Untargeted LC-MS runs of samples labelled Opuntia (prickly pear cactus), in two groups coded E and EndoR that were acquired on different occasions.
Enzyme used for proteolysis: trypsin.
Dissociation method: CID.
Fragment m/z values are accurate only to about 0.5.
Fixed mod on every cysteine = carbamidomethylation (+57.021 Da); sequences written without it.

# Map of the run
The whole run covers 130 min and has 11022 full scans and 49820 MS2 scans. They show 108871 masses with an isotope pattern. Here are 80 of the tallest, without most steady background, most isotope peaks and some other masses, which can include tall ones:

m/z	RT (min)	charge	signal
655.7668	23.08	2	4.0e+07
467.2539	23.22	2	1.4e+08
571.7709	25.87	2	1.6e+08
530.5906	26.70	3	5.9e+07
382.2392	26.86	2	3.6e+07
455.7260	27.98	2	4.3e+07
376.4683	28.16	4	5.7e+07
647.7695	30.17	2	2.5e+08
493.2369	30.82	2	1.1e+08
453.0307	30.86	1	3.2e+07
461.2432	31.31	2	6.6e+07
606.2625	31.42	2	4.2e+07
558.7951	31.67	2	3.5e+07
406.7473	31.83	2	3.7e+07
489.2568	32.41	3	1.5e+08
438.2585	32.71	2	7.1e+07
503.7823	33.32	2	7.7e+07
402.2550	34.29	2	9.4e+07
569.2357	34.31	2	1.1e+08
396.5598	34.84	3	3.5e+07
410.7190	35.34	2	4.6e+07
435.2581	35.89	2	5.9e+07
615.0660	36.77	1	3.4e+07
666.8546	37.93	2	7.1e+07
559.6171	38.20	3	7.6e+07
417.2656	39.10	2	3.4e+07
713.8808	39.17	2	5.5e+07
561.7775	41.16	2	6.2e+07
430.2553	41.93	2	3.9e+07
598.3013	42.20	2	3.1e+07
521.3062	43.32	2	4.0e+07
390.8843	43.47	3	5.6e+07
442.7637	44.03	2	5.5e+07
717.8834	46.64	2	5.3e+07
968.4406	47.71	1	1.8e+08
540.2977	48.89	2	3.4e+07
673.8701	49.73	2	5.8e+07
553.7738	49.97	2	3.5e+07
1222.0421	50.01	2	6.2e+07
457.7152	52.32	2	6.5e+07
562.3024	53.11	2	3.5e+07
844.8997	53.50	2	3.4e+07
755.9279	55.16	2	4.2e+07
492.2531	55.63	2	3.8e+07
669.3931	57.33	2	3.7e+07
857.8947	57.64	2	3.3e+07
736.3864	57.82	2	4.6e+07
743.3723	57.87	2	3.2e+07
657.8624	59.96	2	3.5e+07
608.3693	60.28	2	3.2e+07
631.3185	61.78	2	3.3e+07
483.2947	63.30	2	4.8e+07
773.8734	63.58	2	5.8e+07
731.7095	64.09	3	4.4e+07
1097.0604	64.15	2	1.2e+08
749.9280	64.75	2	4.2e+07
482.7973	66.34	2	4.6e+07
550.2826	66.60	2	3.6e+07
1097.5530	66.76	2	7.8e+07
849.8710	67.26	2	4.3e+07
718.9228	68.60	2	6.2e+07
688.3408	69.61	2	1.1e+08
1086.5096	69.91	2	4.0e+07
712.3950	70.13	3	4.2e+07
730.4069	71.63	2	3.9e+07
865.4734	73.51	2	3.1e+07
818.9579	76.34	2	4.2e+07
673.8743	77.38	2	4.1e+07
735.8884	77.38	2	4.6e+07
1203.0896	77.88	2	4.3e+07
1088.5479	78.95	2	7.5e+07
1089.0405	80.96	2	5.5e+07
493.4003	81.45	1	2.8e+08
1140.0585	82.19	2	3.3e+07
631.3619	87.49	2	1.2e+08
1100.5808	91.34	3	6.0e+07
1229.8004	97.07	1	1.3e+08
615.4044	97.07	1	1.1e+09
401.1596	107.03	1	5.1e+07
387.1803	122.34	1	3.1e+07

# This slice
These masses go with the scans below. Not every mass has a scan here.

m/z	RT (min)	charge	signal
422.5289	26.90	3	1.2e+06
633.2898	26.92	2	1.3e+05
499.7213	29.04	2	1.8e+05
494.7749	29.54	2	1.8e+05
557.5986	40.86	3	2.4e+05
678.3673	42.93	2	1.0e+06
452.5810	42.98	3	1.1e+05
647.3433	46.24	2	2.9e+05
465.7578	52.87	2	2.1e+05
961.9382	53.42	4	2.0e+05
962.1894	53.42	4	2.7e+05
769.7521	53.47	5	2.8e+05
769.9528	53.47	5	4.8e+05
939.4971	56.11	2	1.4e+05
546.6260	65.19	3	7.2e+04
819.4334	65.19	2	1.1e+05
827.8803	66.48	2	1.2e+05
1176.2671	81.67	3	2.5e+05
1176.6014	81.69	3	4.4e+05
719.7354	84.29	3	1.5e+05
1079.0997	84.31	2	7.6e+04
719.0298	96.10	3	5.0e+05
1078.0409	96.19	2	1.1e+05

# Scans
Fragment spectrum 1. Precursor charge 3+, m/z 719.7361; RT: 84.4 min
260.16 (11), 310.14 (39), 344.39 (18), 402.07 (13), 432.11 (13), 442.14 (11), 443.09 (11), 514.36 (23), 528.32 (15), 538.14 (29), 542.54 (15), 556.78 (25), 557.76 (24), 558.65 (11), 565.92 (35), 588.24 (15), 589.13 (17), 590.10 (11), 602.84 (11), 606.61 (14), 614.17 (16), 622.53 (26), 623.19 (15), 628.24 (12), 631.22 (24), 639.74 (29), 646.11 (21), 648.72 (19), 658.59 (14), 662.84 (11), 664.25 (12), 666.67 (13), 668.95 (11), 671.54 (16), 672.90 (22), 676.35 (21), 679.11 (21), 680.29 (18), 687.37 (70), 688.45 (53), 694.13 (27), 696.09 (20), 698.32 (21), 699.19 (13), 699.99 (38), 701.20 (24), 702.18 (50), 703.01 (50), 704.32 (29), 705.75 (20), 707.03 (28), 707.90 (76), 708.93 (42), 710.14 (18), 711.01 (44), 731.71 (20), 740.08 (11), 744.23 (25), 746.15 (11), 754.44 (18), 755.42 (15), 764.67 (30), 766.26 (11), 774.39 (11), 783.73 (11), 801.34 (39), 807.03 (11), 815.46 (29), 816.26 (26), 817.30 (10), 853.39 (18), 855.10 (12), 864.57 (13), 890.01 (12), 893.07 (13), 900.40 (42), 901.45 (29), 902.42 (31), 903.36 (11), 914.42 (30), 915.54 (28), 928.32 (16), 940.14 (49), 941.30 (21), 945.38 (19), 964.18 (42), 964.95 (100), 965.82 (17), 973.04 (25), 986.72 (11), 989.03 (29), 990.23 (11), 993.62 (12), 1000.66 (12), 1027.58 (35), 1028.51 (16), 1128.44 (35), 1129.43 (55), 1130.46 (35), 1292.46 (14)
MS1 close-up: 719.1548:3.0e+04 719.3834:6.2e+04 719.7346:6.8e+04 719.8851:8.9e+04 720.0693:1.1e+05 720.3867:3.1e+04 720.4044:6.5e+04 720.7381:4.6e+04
Explained peaks:
260.16,y2 +LK
432.11,y4 +GD
687.37,y7 +PSA
801.34,y8 +N
902.42,y9 +T
565.92,y12++ +GGN
622.53,y13++ +L
973.04,y20++
815.46,b8
914.42,b9 +V
1027.58,b10 +L
628.24,b13++ +GGN
679.11,b14++ +T
903.36,y9 13C
1028.51,b10 13C
Candidate: IVAAYLLAVLGGNTNPSAGDLK
Estimated confidence: 0.99

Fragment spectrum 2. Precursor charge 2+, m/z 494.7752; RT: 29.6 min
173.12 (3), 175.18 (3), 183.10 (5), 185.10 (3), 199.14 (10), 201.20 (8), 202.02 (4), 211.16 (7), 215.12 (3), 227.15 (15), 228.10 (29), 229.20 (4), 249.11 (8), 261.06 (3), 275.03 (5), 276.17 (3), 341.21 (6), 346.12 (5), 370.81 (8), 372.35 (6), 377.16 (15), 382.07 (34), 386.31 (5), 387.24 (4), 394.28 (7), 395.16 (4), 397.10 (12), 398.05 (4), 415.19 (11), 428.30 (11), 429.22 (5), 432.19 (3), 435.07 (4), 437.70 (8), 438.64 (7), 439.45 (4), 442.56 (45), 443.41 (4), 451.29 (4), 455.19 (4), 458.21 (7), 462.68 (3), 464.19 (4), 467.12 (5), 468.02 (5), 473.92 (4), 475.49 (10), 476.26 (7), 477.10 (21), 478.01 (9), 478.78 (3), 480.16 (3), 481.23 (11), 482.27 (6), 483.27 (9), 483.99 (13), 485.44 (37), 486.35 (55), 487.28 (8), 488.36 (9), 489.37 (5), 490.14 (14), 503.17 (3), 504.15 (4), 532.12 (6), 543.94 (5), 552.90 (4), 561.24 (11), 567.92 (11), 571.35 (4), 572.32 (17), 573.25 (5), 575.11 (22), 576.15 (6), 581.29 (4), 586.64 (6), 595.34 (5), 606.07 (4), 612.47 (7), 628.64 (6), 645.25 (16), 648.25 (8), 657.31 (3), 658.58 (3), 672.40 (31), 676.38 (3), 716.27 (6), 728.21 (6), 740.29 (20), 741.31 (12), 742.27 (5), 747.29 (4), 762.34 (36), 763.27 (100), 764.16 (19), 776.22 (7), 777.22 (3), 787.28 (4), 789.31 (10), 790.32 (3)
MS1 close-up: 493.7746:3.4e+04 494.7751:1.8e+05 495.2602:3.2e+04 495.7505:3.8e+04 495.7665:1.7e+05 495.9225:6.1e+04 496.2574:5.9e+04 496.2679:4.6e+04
Explained peaks:
175.18,y1 +R
377.16,y3 +SD
490.14,y4 +I
561.24,y5 +A
762.34,y7 +NS
382.07,y7++
227.15,b2 +LL
341.21,b3 +N
428.30,b4 +S
481.23,b5-H2O
595.34,b6-NH3
199.14,a2
485.44,parent-H2O++
Candidate: LLNSAISDR
Estimated confidence: 0.99

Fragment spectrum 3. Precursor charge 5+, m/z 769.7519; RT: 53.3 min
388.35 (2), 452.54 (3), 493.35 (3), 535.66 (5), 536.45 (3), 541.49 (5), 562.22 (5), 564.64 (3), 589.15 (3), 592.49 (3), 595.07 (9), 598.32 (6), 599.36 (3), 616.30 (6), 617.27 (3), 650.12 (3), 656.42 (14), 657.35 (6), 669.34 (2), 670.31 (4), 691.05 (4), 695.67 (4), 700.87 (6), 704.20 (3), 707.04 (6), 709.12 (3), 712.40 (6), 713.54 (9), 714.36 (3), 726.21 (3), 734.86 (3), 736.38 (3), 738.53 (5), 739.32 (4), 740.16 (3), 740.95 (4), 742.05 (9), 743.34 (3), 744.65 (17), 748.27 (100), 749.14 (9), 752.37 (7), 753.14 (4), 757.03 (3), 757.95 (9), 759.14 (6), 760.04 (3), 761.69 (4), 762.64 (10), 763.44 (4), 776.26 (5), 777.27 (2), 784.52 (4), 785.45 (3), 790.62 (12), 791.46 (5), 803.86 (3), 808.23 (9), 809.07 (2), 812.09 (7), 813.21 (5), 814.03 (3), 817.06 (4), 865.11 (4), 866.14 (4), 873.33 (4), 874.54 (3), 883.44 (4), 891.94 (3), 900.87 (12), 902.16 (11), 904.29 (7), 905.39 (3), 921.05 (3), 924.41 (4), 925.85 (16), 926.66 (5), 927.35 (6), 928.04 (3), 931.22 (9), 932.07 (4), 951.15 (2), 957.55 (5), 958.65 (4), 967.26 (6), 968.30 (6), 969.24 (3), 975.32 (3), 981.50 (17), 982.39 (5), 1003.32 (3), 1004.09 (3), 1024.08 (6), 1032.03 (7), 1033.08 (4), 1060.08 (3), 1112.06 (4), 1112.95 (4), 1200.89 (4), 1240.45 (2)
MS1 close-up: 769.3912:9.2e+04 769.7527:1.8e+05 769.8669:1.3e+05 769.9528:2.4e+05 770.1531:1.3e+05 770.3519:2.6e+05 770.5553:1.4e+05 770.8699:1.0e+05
Explained peaks:
388.35,y4
616.30,y6 +LD
931.22,y16++
742.05,y19+++ +CTT
808.23,y21+++ +AQ
748.27,b14++
790.62,b21+++
981.50,y17++ or b26+++
617.27,y6 13C
Candidate: GHVDLNDHTLYGTAQCTTDLRPEDCAQCLDAAVK
Estimated confidence: 0.90

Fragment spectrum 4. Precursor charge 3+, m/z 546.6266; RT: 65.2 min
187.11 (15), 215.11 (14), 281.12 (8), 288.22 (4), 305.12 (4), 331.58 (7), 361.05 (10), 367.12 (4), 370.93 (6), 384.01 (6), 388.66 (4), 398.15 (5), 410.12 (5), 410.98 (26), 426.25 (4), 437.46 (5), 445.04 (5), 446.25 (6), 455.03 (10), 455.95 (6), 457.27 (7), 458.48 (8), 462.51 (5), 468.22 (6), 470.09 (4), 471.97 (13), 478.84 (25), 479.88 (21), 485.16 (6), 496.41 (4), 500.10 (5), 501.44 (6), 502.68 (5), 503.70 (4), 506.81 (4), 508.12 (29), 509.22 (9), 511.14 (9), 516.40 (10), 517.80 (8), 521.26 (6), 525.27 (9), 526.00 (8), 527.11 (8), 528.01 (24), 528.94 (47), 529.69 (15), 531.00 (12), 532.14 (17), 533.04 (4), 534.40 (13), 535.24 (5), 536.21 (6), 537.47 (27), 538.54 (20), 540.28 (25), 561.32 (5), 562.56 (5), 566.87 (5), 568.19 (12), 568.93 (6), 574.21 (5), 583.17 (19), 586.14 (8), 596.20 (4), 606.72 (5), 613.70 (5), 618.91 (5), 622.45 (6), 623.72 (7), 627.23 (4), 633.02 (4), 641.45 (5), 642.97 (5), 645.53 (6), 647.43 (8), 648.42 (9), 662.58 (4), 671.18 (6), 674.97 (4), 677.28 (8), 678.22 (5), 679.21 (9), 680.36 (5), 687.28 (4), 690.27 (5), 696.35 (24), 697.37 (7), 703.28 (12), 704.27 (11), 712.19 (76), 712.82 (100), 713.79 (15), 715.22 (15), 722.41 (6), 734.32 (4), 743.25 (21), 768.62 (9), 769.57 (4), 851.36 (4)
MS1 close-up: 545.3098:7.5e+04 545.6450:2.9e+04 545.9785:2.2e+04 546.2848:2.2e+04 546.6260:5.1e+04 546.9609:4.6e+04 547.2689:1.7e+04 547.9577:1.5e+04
Explained peaks:
305.12,y3 +ASK
468.22,y4 +Y
583.17,y5 +D
696.35,y6 +L
527.11,y9++ +KEV
712.82,y12++ +EEI
215.11,b2 +TL
471.97,b8++
679.21,y6-NH3
568.19,b5-H2O
187.11,a2
703.28,b12++ or y12-H2O++
Candidate: TLEEIKEVLDYASK
Estimated confidence: 0.98

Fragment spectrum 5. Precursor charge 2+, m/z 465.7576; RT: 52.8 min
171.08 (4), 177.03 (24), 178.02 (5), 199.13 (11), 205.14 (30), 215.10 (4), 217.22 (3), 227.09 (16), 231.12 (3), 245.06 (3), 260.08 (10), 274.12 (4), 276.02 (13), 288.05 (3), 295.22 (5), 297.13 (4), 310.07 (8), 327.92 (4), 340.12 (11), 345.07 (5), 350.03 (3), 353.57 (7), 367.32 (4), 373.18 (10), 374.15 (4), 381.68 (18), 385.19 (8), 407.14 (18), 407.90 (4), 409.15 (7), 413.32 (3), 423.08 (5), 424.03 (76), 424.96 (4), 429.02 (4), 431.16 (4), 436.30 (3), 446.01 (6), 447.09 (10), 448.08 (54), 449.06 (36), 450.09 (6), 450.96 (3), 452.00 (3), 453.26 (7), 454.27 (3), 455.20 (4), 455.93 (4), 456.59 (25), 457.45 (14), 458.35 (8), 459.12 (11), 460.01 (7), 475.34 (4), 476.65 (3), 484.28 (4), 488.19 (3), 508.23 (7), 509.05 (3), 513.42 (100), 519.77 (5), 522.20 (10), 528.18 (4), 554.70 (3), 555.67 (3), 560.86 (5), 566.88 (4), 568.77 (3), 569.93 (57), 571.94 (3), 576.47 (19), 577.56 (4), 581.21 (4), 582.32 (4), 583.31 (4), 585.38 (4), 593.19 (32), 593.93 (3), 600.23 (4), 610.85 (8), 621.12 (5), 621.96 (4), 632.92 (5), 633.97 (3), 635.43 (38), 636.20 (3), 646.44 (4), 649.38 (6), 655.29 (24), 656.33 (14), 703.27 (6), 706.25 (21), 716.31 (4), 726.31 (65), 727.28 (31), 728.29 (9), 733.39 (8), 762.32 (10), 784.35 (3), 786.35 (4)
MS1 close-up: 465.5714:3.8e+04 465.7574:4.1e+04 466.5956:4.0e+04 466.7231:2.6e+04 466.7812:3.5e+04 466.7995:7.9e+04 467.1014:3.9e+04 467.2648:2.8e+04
Explained peaks:
310.07,y2 +YK
409.15,y3 +V
508.23,y4 +V
655.29,y5 +F
726.31,y6 +A
205.14,b2 +GF
276.02,b3 +A
423.08,b4 +F
522.20,b5 +V
784.35,b7 +VY
177.03,a2
456.59,parent-H2O++
656.33,y5 13C
727.28,y6 13C
Candidate: GFAFVVYK
Estimated confidence: 0.98

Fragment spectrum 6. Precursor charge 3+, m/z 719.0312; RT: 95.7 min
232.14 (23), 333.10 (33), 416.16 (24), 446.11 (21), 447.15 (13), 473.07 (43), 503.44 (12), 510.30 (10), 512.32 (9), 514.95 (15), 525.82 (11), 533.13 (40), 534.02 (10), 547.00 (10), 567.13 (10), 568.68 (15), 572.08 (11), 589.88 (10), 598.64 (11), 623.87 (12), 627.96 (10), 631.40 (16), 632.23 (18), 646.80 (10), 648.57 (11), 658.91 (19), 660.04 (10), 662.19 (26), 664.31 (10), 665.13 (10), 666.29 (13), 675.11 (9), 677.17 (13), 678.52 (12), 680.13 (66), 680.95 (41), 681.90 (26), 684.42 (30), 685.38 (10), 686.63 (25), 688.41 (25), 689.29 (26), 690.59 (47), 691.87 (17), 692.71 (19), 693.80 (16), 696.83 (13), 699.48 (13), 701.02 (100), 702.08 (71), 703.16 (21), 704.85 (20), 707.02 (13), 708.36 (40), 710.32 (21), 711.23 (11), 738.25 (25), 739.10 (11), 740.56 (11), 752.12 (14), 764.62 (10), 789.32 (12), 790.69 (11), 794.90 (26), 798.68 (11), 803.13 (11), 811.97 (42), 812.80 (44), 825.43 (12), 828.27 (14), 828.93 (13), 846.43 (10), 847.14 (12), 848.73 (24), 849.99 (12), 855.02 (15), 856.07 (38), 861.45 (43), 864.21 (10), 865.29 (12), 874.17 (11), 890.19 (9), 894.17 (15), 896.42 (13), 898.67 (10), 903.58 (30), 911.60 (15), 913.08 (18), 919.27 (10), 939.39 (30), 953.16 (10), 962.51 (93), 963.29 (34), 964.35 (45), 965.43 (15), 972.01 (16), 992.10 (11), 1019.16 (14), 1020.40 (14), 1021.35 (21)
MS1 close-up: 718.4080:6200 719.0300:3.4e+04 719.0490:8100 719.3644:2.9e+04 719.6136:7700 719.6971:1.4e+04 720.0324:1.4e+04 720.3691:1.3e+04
Explained peaks:
232.14,y2 +GR
333.10,y3 +T
446.11,y4 +I
533.13,y5 +S
680.13,y6 +F
512.32,y9++ +EDV
568.68,y10++ +I
1020.40,y18++
510.30,b9++
631.40,b11++ +IE
738.25,b13++ +DV
811.97,b14++ +F
962.51,b17++ +SIT
534.02,y5 13C
Candidate: DTDKPFLMAIEDVFSITGR
Estimated confidence: 0.99

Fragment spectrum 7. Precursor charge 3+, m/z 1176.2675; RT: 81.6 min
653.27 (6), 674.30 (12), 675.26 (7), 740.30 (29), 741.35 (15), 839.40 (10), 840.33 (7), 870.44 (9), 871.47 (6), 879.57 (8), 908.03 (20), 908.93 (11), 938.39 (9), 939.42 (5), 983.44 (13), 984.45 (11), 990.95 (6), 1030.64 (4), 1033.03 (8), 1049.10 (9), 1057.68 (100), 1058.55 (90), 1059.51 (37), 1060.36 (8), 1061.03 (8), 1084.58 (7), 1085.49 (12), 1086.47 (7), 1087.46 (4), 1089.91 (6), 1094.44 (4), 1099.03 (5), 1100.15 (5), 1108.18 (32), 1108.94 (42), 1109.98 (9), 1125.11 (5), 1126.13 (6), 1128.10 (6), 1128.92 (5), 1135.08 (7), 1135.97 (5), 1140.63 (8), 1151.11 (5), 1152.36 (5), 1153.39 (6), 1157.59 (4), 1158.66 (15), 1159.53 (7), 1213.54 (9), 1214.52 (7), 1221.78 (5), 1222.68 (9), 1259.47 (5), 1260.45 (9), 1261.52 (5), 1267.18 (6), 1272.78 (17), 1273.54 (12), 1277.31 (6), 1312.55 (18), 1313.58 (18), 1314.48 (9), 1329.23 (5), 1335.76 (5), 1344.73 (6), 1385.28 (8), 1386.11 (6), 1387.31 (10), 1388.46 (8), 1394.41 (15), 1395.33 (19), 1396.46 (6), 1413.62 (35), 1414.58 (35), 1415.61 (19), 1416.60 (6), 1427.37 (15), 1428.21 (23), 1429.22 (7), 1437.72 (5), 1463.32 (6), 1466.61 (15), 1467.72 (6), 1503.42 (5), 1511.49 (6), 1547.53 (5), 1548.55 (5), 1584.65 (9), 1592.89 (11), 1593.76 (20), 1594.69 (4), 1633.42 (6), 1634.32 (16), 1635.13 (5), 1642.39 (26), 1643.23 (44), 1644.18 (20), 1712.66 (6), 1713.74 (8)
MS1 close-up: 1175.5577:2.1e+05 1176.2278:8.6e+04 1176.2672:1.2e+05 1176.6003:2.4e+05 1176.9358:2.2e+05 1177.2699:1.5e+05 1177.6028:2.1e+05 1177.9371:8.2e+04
Explained peaks:
653.27,y5
740.30,y6 +S
839.40,y7 +V
938.39,y8 +V
1085.49,y9 +F
1259.47,y11 +SS
1547.53,y13 +CQ
908.03,y16++ +GPL
1057.68,y19++ +PSD
1108.18,y20++ +T
1157.59,y21++ +V
1272.78,y23++ +TE
1329.23,y24++ +I
1427.37,y26++ +PV
1643.23,y30++
674.30,b6
870.44,b8 +PV
983.44,b9 +I
1084.58,b10 +T
1213.54,b11 +E
1312.55,b12 +V
1413.62,b13 +T
1712.66,b16 +PSD
1344.73,b25++
1394.41,b26++ +V
1437.72,b27++ +S
1592.89,b29++ +FY
1642.39,b30++ +V
1385.28,b26-H2O++
741.35,y6 13C
840.33,y7 13C
871.47,b8 13C
939.42,y8 13C
1086.47,y9 13C
1214.52,b11 13C
1313.58,b12 13C
1414.58,b13 13C
1548.55,y13 13C
1713.74,b16 13C
Candidate: KIEMTAPVITEVTPSDGPLCQSSFVVSFYVPK
Estimated confidence: 0.99

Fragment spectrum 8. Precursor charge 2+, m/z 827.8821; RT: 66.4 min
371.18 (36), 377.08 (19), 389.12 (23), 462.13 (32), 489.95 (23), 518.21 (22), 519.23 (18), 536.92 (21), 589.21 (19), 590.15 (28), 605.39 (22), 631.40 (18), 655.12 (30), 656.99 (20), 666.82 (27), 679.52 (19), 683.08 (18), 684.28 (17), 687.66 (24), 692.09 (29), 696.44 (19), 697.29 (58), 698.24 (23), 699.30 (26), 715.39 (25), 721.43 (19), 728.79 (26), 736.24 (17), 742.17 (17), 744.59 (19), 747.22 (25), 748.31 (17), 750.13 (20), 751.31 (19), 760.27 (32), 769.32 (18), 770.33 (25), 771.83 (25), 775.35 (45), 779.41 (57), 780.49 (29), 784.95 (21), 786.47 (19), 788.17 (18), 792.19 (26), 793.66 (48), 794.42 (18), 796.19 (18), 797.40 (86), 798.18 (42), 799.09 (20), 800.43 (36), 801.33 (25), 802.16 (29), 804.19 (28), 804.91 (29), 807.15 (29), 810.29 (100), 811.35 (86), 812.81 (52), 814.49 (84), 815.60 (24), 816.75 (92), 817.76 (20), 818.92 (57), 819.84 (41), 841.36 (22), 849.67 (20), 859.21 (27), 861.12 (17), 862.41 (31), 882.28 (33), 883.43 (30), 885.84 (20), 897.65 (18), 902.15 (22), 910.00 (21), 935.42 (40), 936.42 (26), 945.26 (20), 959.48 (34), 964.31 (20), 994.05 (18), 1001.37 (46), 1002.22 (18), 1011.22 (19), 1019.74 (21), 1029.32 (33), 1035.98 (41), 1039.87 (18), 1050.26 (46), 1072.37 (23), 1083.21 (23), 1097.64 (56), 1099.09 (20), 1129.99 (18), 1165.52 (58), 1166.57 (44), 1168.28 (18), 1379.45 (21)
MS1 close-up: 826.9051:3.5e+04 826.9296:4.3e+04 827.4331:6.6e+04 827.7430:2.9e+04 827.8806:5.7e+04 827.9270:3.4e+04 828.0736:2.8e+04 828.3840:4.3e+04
Explained peaks:
389.12,y3 +LTR
518.21,y4 +E
589.21,y5 +A
775.35,y6 +W
935.42,y7 +C
1050.26,y8 +D
1165.52,y9 +D
377.08,b3 +YVN
605.39,b5 +ID
1379.45,b11
818.92,parent-H2O++
936.42,y7 13C
1166.57,y9 13C
Candidate: YVNIDDCWAELTR
Estimated confidence: 0.90

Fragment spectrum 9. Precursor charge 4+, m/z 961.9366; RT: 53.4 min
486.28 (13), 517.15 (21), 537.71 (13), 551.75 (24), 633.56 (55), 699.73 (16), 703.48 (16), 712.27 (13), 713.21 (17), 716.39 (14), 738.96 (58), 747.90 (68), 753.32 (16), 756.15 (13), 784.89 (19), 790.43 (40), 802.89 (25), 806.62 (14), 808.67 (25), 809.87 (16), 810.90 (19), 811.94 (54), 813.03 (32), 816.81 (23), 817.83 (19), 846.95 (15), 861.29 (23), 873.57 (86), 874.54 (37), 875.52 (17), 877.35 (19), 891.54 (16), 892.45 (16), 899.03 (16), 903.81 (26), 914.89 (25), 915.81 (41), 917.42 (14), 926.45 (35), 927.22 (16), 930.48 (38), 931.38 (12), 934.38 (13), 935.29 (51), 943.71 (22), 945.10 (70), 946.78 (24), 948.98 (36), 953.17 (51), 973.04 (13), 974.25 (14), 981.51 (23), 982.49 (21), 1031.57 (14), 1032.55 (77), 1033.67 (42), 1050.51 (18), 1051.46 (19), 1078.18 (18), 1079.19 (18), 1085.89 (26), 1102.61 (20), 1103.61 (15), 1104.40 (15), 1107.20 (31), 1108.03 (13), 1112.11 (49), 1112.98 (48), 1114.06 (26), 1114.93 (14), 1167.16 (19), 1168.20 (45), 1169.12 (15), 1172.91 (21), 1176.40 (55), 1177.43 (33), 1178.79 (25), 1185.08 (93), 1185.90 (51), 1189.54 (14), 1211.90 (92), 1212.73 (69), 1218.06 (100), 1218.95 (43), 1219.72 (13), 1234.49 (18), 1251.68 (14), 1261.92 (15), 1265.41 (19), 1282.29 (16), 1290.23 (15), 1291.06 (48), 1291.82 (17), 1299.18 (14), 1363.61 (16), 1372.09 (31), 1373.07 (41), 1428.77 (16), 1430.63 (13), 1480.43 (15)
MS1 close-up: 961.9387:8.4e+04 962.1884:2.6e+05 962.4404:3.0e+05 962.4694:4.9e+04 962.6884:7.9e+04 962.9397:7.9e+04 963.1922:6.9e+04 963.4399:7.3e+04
Explained peaks:
873.57,y15++
981.51,y17++ +TD
1112.11,y19++ +CT
1211.90,y21++ +AQ
1291.06,y23++ +GT
1372.09,y24++ +Y
1428.77,y25++ +L
1102.61,b10
551.75,b10++
633.56,b11++ +Y
747.90,b14++ +GTA
811.94,b15++ +Q
1050.51,b19++
1107.20,b20++ +L
1185.08,b21++ +R
790.43,b21+++
486.28,y5-NH3 or b9-H2O++
1103.61,b10 13C
Candidate: GHVDLNDHTLYGTAQCTTDLRPEDCAQCLDAAVK
Estimated confidence: 0.99

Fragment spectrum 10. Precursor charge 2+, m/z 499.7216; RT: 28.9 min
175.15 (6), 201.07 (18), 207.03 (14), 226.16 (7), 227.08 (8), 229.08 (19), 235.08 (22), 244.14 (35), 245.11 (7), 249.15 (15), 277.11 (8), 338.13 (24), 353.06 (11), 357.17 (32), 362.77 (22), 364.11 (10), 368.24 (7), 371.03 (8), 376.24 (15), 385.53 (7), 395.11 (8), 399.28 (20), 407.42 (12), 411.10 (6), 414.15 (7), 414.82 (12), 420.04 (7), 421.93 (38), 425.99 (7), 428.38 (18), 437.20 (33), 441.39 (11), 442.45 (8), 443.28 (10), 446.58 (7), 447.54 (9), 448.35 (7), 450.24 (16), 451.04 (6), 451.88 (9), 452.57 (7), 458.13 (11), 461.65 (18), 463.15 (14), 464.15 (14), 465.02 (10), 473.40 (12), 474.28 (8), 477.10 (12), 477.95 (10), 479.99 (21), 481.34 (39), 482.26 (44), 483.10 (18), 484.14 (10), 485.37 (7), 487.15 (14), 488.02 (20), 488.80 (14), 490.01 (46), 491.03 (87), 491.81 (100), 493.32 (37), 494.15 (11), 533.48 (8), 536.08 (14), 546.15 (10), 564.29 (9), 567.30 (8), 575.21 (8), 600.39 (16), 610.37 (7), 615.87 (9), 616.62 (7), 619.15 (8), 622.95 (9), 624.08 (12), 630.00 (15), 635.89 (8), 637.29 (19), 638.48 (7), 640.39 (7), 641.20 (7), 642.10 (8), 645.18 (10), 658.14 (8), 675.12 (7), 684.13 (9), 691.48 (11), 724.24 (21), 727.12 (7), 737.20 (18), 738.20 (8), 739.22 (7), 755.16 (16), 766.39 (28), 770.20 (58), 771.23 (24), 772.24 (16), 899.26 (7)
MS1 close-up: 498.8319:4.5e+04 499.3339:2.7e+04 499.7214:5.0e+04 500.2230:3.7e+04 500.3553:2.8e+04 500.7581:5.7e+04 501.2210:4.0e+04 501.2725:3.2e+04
Explained peaks: -
Candidate: unknown

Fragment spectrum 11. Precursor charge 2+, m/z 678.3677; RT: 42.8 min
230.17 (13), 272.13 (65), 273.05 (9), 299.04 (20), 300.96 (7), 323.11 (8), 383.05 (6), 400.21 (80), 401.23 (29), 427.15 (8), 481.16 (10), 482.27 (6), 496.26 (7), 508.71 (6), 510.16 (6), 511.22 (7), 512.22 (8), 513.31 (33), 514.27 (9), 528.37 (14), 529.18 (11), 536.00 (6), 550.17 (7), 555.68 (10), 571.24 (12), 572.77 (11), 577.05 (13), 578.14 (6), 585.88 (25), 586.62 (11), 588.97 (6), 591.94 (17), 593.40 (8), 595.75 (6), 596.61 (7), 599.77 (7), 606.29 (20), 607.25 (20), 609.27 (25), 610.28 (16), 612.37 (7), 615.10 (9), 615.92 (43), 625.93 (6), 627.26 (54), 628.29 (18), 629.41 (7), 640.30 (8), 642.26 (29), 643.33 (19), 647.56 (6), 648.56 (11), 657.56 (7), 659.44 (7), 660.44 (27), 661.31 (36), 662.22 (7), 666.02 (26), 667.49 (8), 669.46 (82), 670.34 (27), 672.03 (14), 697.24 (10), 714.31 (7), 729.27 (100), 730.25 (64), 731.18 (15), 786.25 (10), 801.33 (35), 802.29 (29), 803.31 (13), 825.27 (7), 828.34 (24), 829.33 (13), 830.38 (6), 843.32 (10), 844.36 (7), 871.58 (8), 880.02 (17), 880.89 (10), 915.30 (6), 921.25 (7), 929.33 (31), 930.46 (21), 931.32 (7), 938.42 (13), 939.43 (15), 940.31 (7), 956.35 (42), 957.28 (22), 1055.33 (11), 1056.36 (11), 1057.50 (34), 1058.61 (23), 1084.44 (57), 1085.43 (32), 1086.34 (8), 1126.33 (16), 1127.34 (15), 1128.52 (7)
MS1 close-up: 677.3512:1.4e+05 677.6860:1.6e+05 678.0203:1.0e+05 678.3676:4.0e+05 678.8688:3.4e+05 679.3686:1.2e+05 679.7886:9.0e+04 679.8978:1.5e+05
Explained peaks:
272.13,y2 +PR
400.21,y3 +Q
513.31,y4 +I
642.26,y5 +E
729.27,y6 +S
828.34,y7 +V
929.33,y8 +T
1057.50,y9 +Q
585.88,y10++ +L
299.04,b3 +NAL
427.15,b4 +Q
627.26,b6 +TV
714.31,b7 +S
843.32,b8 +E
956.35,b9 +I
1084.44,b10 +Q
383.05,y3-NH3
496.26,y4-NH3
510.16,b5-H2O
511.22,b5-NH3
609.27,b6-H2O
697.24,b7-NH3
825.27,b8-H2O
938.42,b9-H2O
939.43,b9-NH3
669.46,parent-H2O++
401.23,y3 13C
514.27,y4 13C
628.29,b6 13C
829.33,y7 13C
930.46,y8 13C
940.31,b9-NH3 13C
957.28,b9 13C
1058.61,y9 13C
1085.43,b10 13C
Candidate: NALQTVSEIQPR
Estimated confidence: 0.99

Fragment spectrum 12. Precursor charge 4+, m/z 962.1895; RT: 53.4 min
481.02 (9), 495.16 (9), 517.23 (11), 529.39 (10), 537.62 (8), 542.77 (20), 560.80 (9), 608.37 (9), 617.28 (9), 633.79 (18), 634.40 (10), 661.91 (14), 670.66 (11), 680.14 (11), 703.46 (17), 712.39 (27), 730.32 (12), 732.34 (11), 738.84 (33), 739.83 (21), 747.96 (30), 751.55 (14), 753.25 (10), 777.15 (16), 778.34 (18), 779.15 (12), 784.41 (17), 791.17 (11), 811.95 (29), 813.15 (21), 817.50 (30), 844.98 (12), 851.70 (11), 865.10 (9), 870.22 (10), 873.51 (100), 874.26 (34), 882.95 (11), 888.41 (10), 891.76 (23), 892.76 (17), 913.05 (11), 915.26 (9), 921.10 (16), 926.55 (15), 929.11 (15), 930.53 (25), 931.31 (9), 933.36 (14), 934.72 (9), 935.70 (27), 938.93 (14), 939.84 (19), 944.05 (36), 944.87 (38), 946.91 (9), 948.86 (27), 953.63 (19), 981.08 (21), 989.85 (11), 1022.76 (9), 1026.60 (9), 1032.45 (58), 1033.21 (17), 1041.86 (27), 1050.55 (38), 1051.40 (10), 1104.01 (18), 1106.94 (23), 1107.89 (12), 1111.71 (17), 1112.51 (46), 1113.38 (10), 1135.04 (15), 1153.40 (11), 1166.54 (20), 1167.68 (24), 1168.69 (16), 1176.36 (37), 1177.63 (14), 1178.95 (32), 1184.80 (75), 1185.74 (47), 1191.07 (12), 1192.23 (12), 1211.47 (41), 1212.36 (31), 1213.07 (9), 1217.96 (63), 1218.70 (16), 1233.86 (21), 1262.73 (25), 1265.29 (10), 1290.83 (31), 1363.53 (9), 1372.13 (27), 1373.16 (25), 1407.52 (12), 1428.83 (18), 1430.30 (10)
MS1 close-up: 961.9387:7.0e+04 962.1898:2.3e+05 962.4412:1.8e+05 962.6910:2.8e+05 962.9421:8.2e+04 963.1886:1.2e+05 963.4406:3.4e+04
Explained peaks:
873.51,y15++
1176.36,y20++
1211.47,y21++ +A
1290.83,y23++ +GT
1372.13,y24++ +Y
1428.83,y25++ +L
1217.96,y32+++
888.41,b8
712.39,b13++
747.96,b14++ +A
811.95,b15++ +Q
1050.55,b19++
1106.94,b20++ +L
1032.45,y18++ or y27+++
1184.80,y31+++ or b21++
1233.86,b22++ or b33+++
Candidate: GHVDLNDHTLYGTAQCTTDLRPEDCAQCLDAAVK picked at isotope +1
Estimated confidence: 0.98

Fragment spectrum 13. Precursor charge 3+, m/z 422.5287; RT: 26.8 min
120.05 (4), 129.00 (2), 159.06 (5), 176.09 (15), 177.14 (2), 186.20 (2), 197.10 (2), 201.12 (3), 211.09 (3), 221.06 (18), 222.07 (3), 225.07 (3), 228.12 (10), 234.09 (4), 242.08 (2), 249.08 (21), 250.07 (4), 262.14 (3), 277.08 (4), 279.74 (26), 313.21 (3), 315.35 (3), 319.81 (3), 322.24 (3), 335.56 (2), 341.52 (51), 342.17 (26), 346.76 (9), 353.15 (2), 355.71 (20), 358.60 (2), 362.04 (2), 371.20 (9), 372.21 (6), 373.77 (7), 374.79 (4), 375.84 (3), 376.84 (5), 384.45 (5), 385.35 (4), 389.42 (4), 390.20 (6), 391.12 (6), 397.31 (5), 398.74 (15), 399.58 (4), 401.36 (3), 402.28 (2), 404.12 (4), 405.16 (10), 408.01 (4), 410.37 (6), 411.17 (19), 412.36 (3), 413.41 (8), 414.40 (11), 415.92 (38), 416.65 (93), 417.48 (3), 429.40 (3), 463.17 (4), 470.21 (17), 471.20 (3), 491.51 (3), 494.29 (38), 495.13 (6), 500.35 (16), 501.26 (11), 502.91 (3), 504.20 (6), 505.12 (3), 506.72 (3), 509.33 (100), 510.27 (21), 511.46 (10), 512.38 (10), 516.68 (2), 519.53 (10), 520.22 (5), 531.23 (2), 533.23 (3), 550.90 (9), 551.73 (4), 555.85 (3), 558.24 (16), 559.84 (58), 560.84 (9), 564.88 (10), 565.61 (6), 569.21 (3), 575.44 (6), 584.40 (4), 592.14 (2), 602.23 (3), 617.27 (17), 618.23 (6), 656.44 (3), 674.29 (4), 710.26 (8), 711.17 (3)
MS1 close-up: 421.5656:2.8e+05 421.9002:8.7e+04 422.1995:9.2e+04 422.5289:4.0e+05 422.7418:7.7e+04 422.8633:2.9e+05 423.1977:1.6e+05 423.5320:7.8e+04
Explained peaks:
234.09,y2 +SK
371.20,y3 +H
470.21,y4 +V
656.44,y5 +W
509.33,y8++ +CNS
559.84,y9++ +T
249.08,b2 +FT
398.74,b6++
500.35,y8-H2O++
221.06,a2
416.65,parent-H2O+++
159.06,imm(W)
471.20,y4 13C
Candidate: FTCNSWVHSK
Estimated confidence: 0.99

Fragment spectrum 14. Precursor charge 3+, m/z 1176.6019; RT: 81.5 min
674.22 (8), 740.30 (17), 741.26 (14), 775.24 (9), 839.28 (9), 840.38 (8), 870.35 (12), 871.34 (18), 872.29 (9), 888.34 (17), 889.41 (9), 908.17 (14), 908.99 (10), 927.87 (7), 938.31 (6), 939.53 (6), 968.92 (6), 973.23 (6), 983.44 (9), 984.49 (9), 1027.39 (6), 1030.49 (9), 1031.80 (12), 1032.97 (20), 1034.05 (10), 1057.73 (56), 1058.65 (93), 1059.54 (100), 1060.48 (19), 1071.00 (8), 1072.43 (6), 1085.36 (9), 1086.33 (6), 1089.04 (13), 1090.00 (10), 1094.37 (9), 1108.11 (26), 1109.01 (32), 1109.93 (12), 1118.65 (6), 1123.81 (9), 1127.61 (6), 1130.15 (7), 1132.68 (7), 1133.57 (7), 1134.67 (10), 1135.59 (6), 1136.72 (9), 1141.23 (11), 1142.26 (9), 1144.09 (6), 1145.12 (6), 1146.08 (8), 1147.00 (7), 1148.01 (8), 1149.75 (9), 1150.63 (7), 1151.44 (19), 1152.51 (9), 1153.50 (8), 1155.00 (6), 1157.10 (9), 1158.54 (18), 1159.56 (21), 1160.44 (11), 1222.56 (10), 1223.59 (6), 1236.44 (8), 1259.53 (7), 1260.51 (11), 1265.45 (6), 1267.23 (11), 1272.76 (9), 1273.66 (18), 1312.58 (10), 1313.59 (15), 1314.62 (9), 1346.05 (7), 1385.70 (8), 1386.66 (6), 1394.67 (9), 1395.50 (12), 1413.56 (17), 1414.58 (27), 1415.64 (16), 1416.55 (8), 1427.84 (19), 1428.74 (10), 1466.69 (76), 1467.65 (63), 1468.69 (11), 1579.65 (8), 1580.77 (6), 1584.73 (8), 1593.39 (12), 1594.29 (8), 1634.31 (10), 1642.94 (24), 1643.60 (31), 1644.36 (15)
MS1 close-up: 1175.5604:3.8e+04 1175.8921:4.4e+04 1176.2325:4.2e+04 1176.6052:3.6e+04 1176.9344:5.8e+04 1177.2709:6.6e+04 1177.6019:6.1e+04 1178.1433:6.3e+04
Explained peaks:
740.30,y6
839.28,y7 +V
1259.53,y11
908.17,y16++
1057.73,y19++ +PSD
1108.11,y20++ +T
1222.56,y22++ +EV
1272.76,y23++ +T
1643.60,y30++
674.22,b6
870.35,b8 +PV
983.44,b9 +I
1312.58,b12 +TEV
1134.67,b21++
Candidate: KIEMTAPVITEVTPSDGPLCQSSFVVSFYVPK picked at isotope +1
Estimated confidence: 0.80

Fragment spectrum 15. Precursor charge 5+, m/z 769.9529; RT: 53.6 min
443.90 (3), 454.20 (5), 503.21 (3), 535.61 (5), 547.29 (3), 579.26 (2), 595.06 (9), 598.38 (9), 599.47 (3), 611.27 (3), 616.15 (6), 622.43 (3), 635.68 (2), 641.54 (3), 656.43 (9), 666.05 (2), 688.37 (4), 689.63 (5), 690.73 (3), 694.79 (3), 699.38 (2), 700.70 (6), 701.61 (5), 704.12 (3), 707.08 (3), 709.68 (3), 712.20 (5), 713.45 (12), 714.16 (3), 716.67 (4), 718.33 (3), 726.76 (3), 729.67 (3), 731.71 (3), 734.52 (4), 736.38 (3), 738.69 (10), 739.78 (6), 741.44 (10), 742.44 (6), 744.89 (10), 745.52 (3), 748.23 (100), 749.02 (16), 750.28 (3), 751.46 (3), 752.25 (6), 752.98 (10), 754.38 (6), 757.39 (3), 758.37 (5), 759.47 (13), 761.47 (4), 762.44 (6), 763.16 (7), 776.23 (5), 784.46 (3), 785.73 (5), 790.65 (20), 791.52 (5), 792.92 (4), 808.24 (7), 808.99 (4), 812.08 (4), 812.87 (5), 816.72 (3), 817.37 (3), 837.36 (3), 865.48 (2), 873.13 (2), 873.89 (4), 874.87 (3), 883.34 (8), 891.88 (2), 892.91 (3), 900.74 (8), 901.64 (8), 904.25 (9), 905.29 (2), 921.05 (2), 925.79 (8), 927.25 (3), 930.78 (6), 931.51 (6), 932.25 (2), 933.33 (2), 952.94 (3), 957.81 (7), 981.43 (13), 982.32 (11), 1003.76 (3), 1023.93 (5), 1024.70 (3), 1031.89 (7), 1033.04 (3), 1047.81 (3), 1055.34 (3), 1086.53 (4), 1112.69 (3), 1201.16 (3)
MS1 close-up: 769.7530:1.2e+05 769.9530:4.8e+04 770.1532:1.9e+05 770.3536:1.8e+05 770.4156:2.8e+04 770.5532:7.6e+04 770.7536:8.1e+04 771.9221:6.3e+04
Explained peaks:
503.21,y5
748.23,b14++
790.65,b21+++
598.38,y6-H2O
759.47,y7-NH3
738.69,b20+++ or y13++
904.25,b24+++ or y8
981.43,y17++ or b26+++
599.47,y6-H2O 13C
Candidate: GHVDLNDHTLYGTAQCTTDLRPEDCAQCLDAAVK picked at isotope +1
Estimated confidence: 0.98

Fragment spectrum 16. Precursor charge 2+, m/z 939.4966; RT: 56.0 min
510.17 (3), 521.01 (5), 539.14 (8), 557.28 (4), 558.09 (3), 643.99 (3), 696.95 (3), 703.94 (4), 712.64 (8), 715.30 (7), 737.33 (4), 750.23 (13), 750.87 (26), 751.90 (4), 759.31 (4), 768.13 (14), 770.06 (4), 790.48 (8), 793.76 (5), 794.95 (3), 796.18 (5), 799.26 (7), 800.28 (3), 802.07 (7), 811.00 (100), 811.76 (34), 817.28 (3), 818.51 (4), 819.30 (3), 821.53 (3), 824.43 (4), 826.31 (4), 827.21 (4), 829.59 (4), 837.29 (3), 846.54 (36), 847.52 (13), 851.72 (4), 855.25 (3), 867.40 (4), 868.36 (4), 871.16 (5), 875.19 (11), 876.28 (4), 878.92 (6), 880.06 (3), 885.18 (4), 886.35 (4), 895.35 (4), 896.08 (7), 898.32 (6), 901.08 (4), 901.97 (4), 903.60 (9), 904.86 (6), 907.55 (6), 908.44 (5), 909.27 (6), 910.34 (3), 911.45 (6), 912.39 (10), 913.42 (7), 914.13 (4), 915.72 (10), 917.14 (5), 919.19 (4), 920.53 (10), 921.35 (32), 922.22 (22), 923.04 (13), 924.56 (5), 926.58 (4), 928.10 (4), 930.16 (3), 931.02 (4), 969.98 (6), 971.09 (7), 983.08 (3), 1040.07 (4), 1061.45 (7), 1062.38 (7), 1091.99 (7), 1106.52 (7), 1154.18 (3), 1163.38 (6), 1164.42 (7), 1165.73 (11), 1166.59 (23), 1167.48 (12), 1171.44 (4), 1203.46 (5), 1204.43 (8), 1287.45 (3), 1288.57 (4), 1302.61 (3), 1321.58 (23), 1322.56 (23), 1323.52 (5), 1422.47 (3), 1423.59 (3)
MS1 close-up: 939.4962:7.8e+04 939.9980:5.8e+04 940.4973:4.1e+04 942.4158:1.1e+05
Explained peaks: -
Candidate: no peptide assigned

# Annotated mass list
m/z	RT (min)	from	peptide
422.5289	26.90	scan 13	FTCNSWVHSK
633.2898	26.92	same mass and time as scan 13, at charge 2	FTCNSWVHSK
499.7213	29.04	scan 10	not assigned
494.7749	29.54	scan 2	LLNSAISDR
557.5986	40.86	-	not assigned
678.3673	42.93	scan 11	NALQTVSEIQPR
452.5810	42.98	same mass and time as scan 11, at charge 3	NALQTVSEIQPR
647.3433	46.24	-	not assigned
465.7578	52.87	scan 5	GFAFVVYK
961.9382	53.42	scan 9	GHVDLNDHTLYGTAQCTTDLRPEDCAQCLDAAVK
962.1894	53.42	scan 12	GHVDLNDHTLYGTAQCTTDLRPEDCAQCLDAAVK picked at isotope +1
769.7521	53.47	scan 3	GHVDLNDHTLYGTAQCTTDLRPEDCAQCLDAAVK
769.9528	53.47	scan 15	GHVDLNDHTLYGTAQCTTDLRPEDCAQCLDAAVK picked at isotope +1
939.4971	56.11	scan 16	not assigned
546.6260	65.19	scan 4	TLEEIKEVLDYASK
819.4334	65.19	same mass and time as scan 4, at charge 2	TLEEIKEVLDYASK
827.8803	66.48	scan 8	YVNIDDCWAELTR
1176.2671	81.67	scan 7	KIEMTAPVITEVTPSDGPLCQSSFVVSFYVPK
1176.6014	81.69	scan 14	KIEMTAPVITEVTPSDGPLCQSSFVVSFYVPK picked at isotope +1 (uncertain)
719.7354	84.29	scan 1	IVAAYLLAVLGGNTNPSAGDLK
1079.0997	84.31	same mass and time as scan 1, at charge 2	IVAAYLLAVLGGNTNPSAGDLK
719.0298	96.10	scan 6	DTDKPFLMAIEDVFSITGR
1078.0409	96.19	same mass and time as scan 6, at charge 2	DTDKPFLMAIEDVFSITGR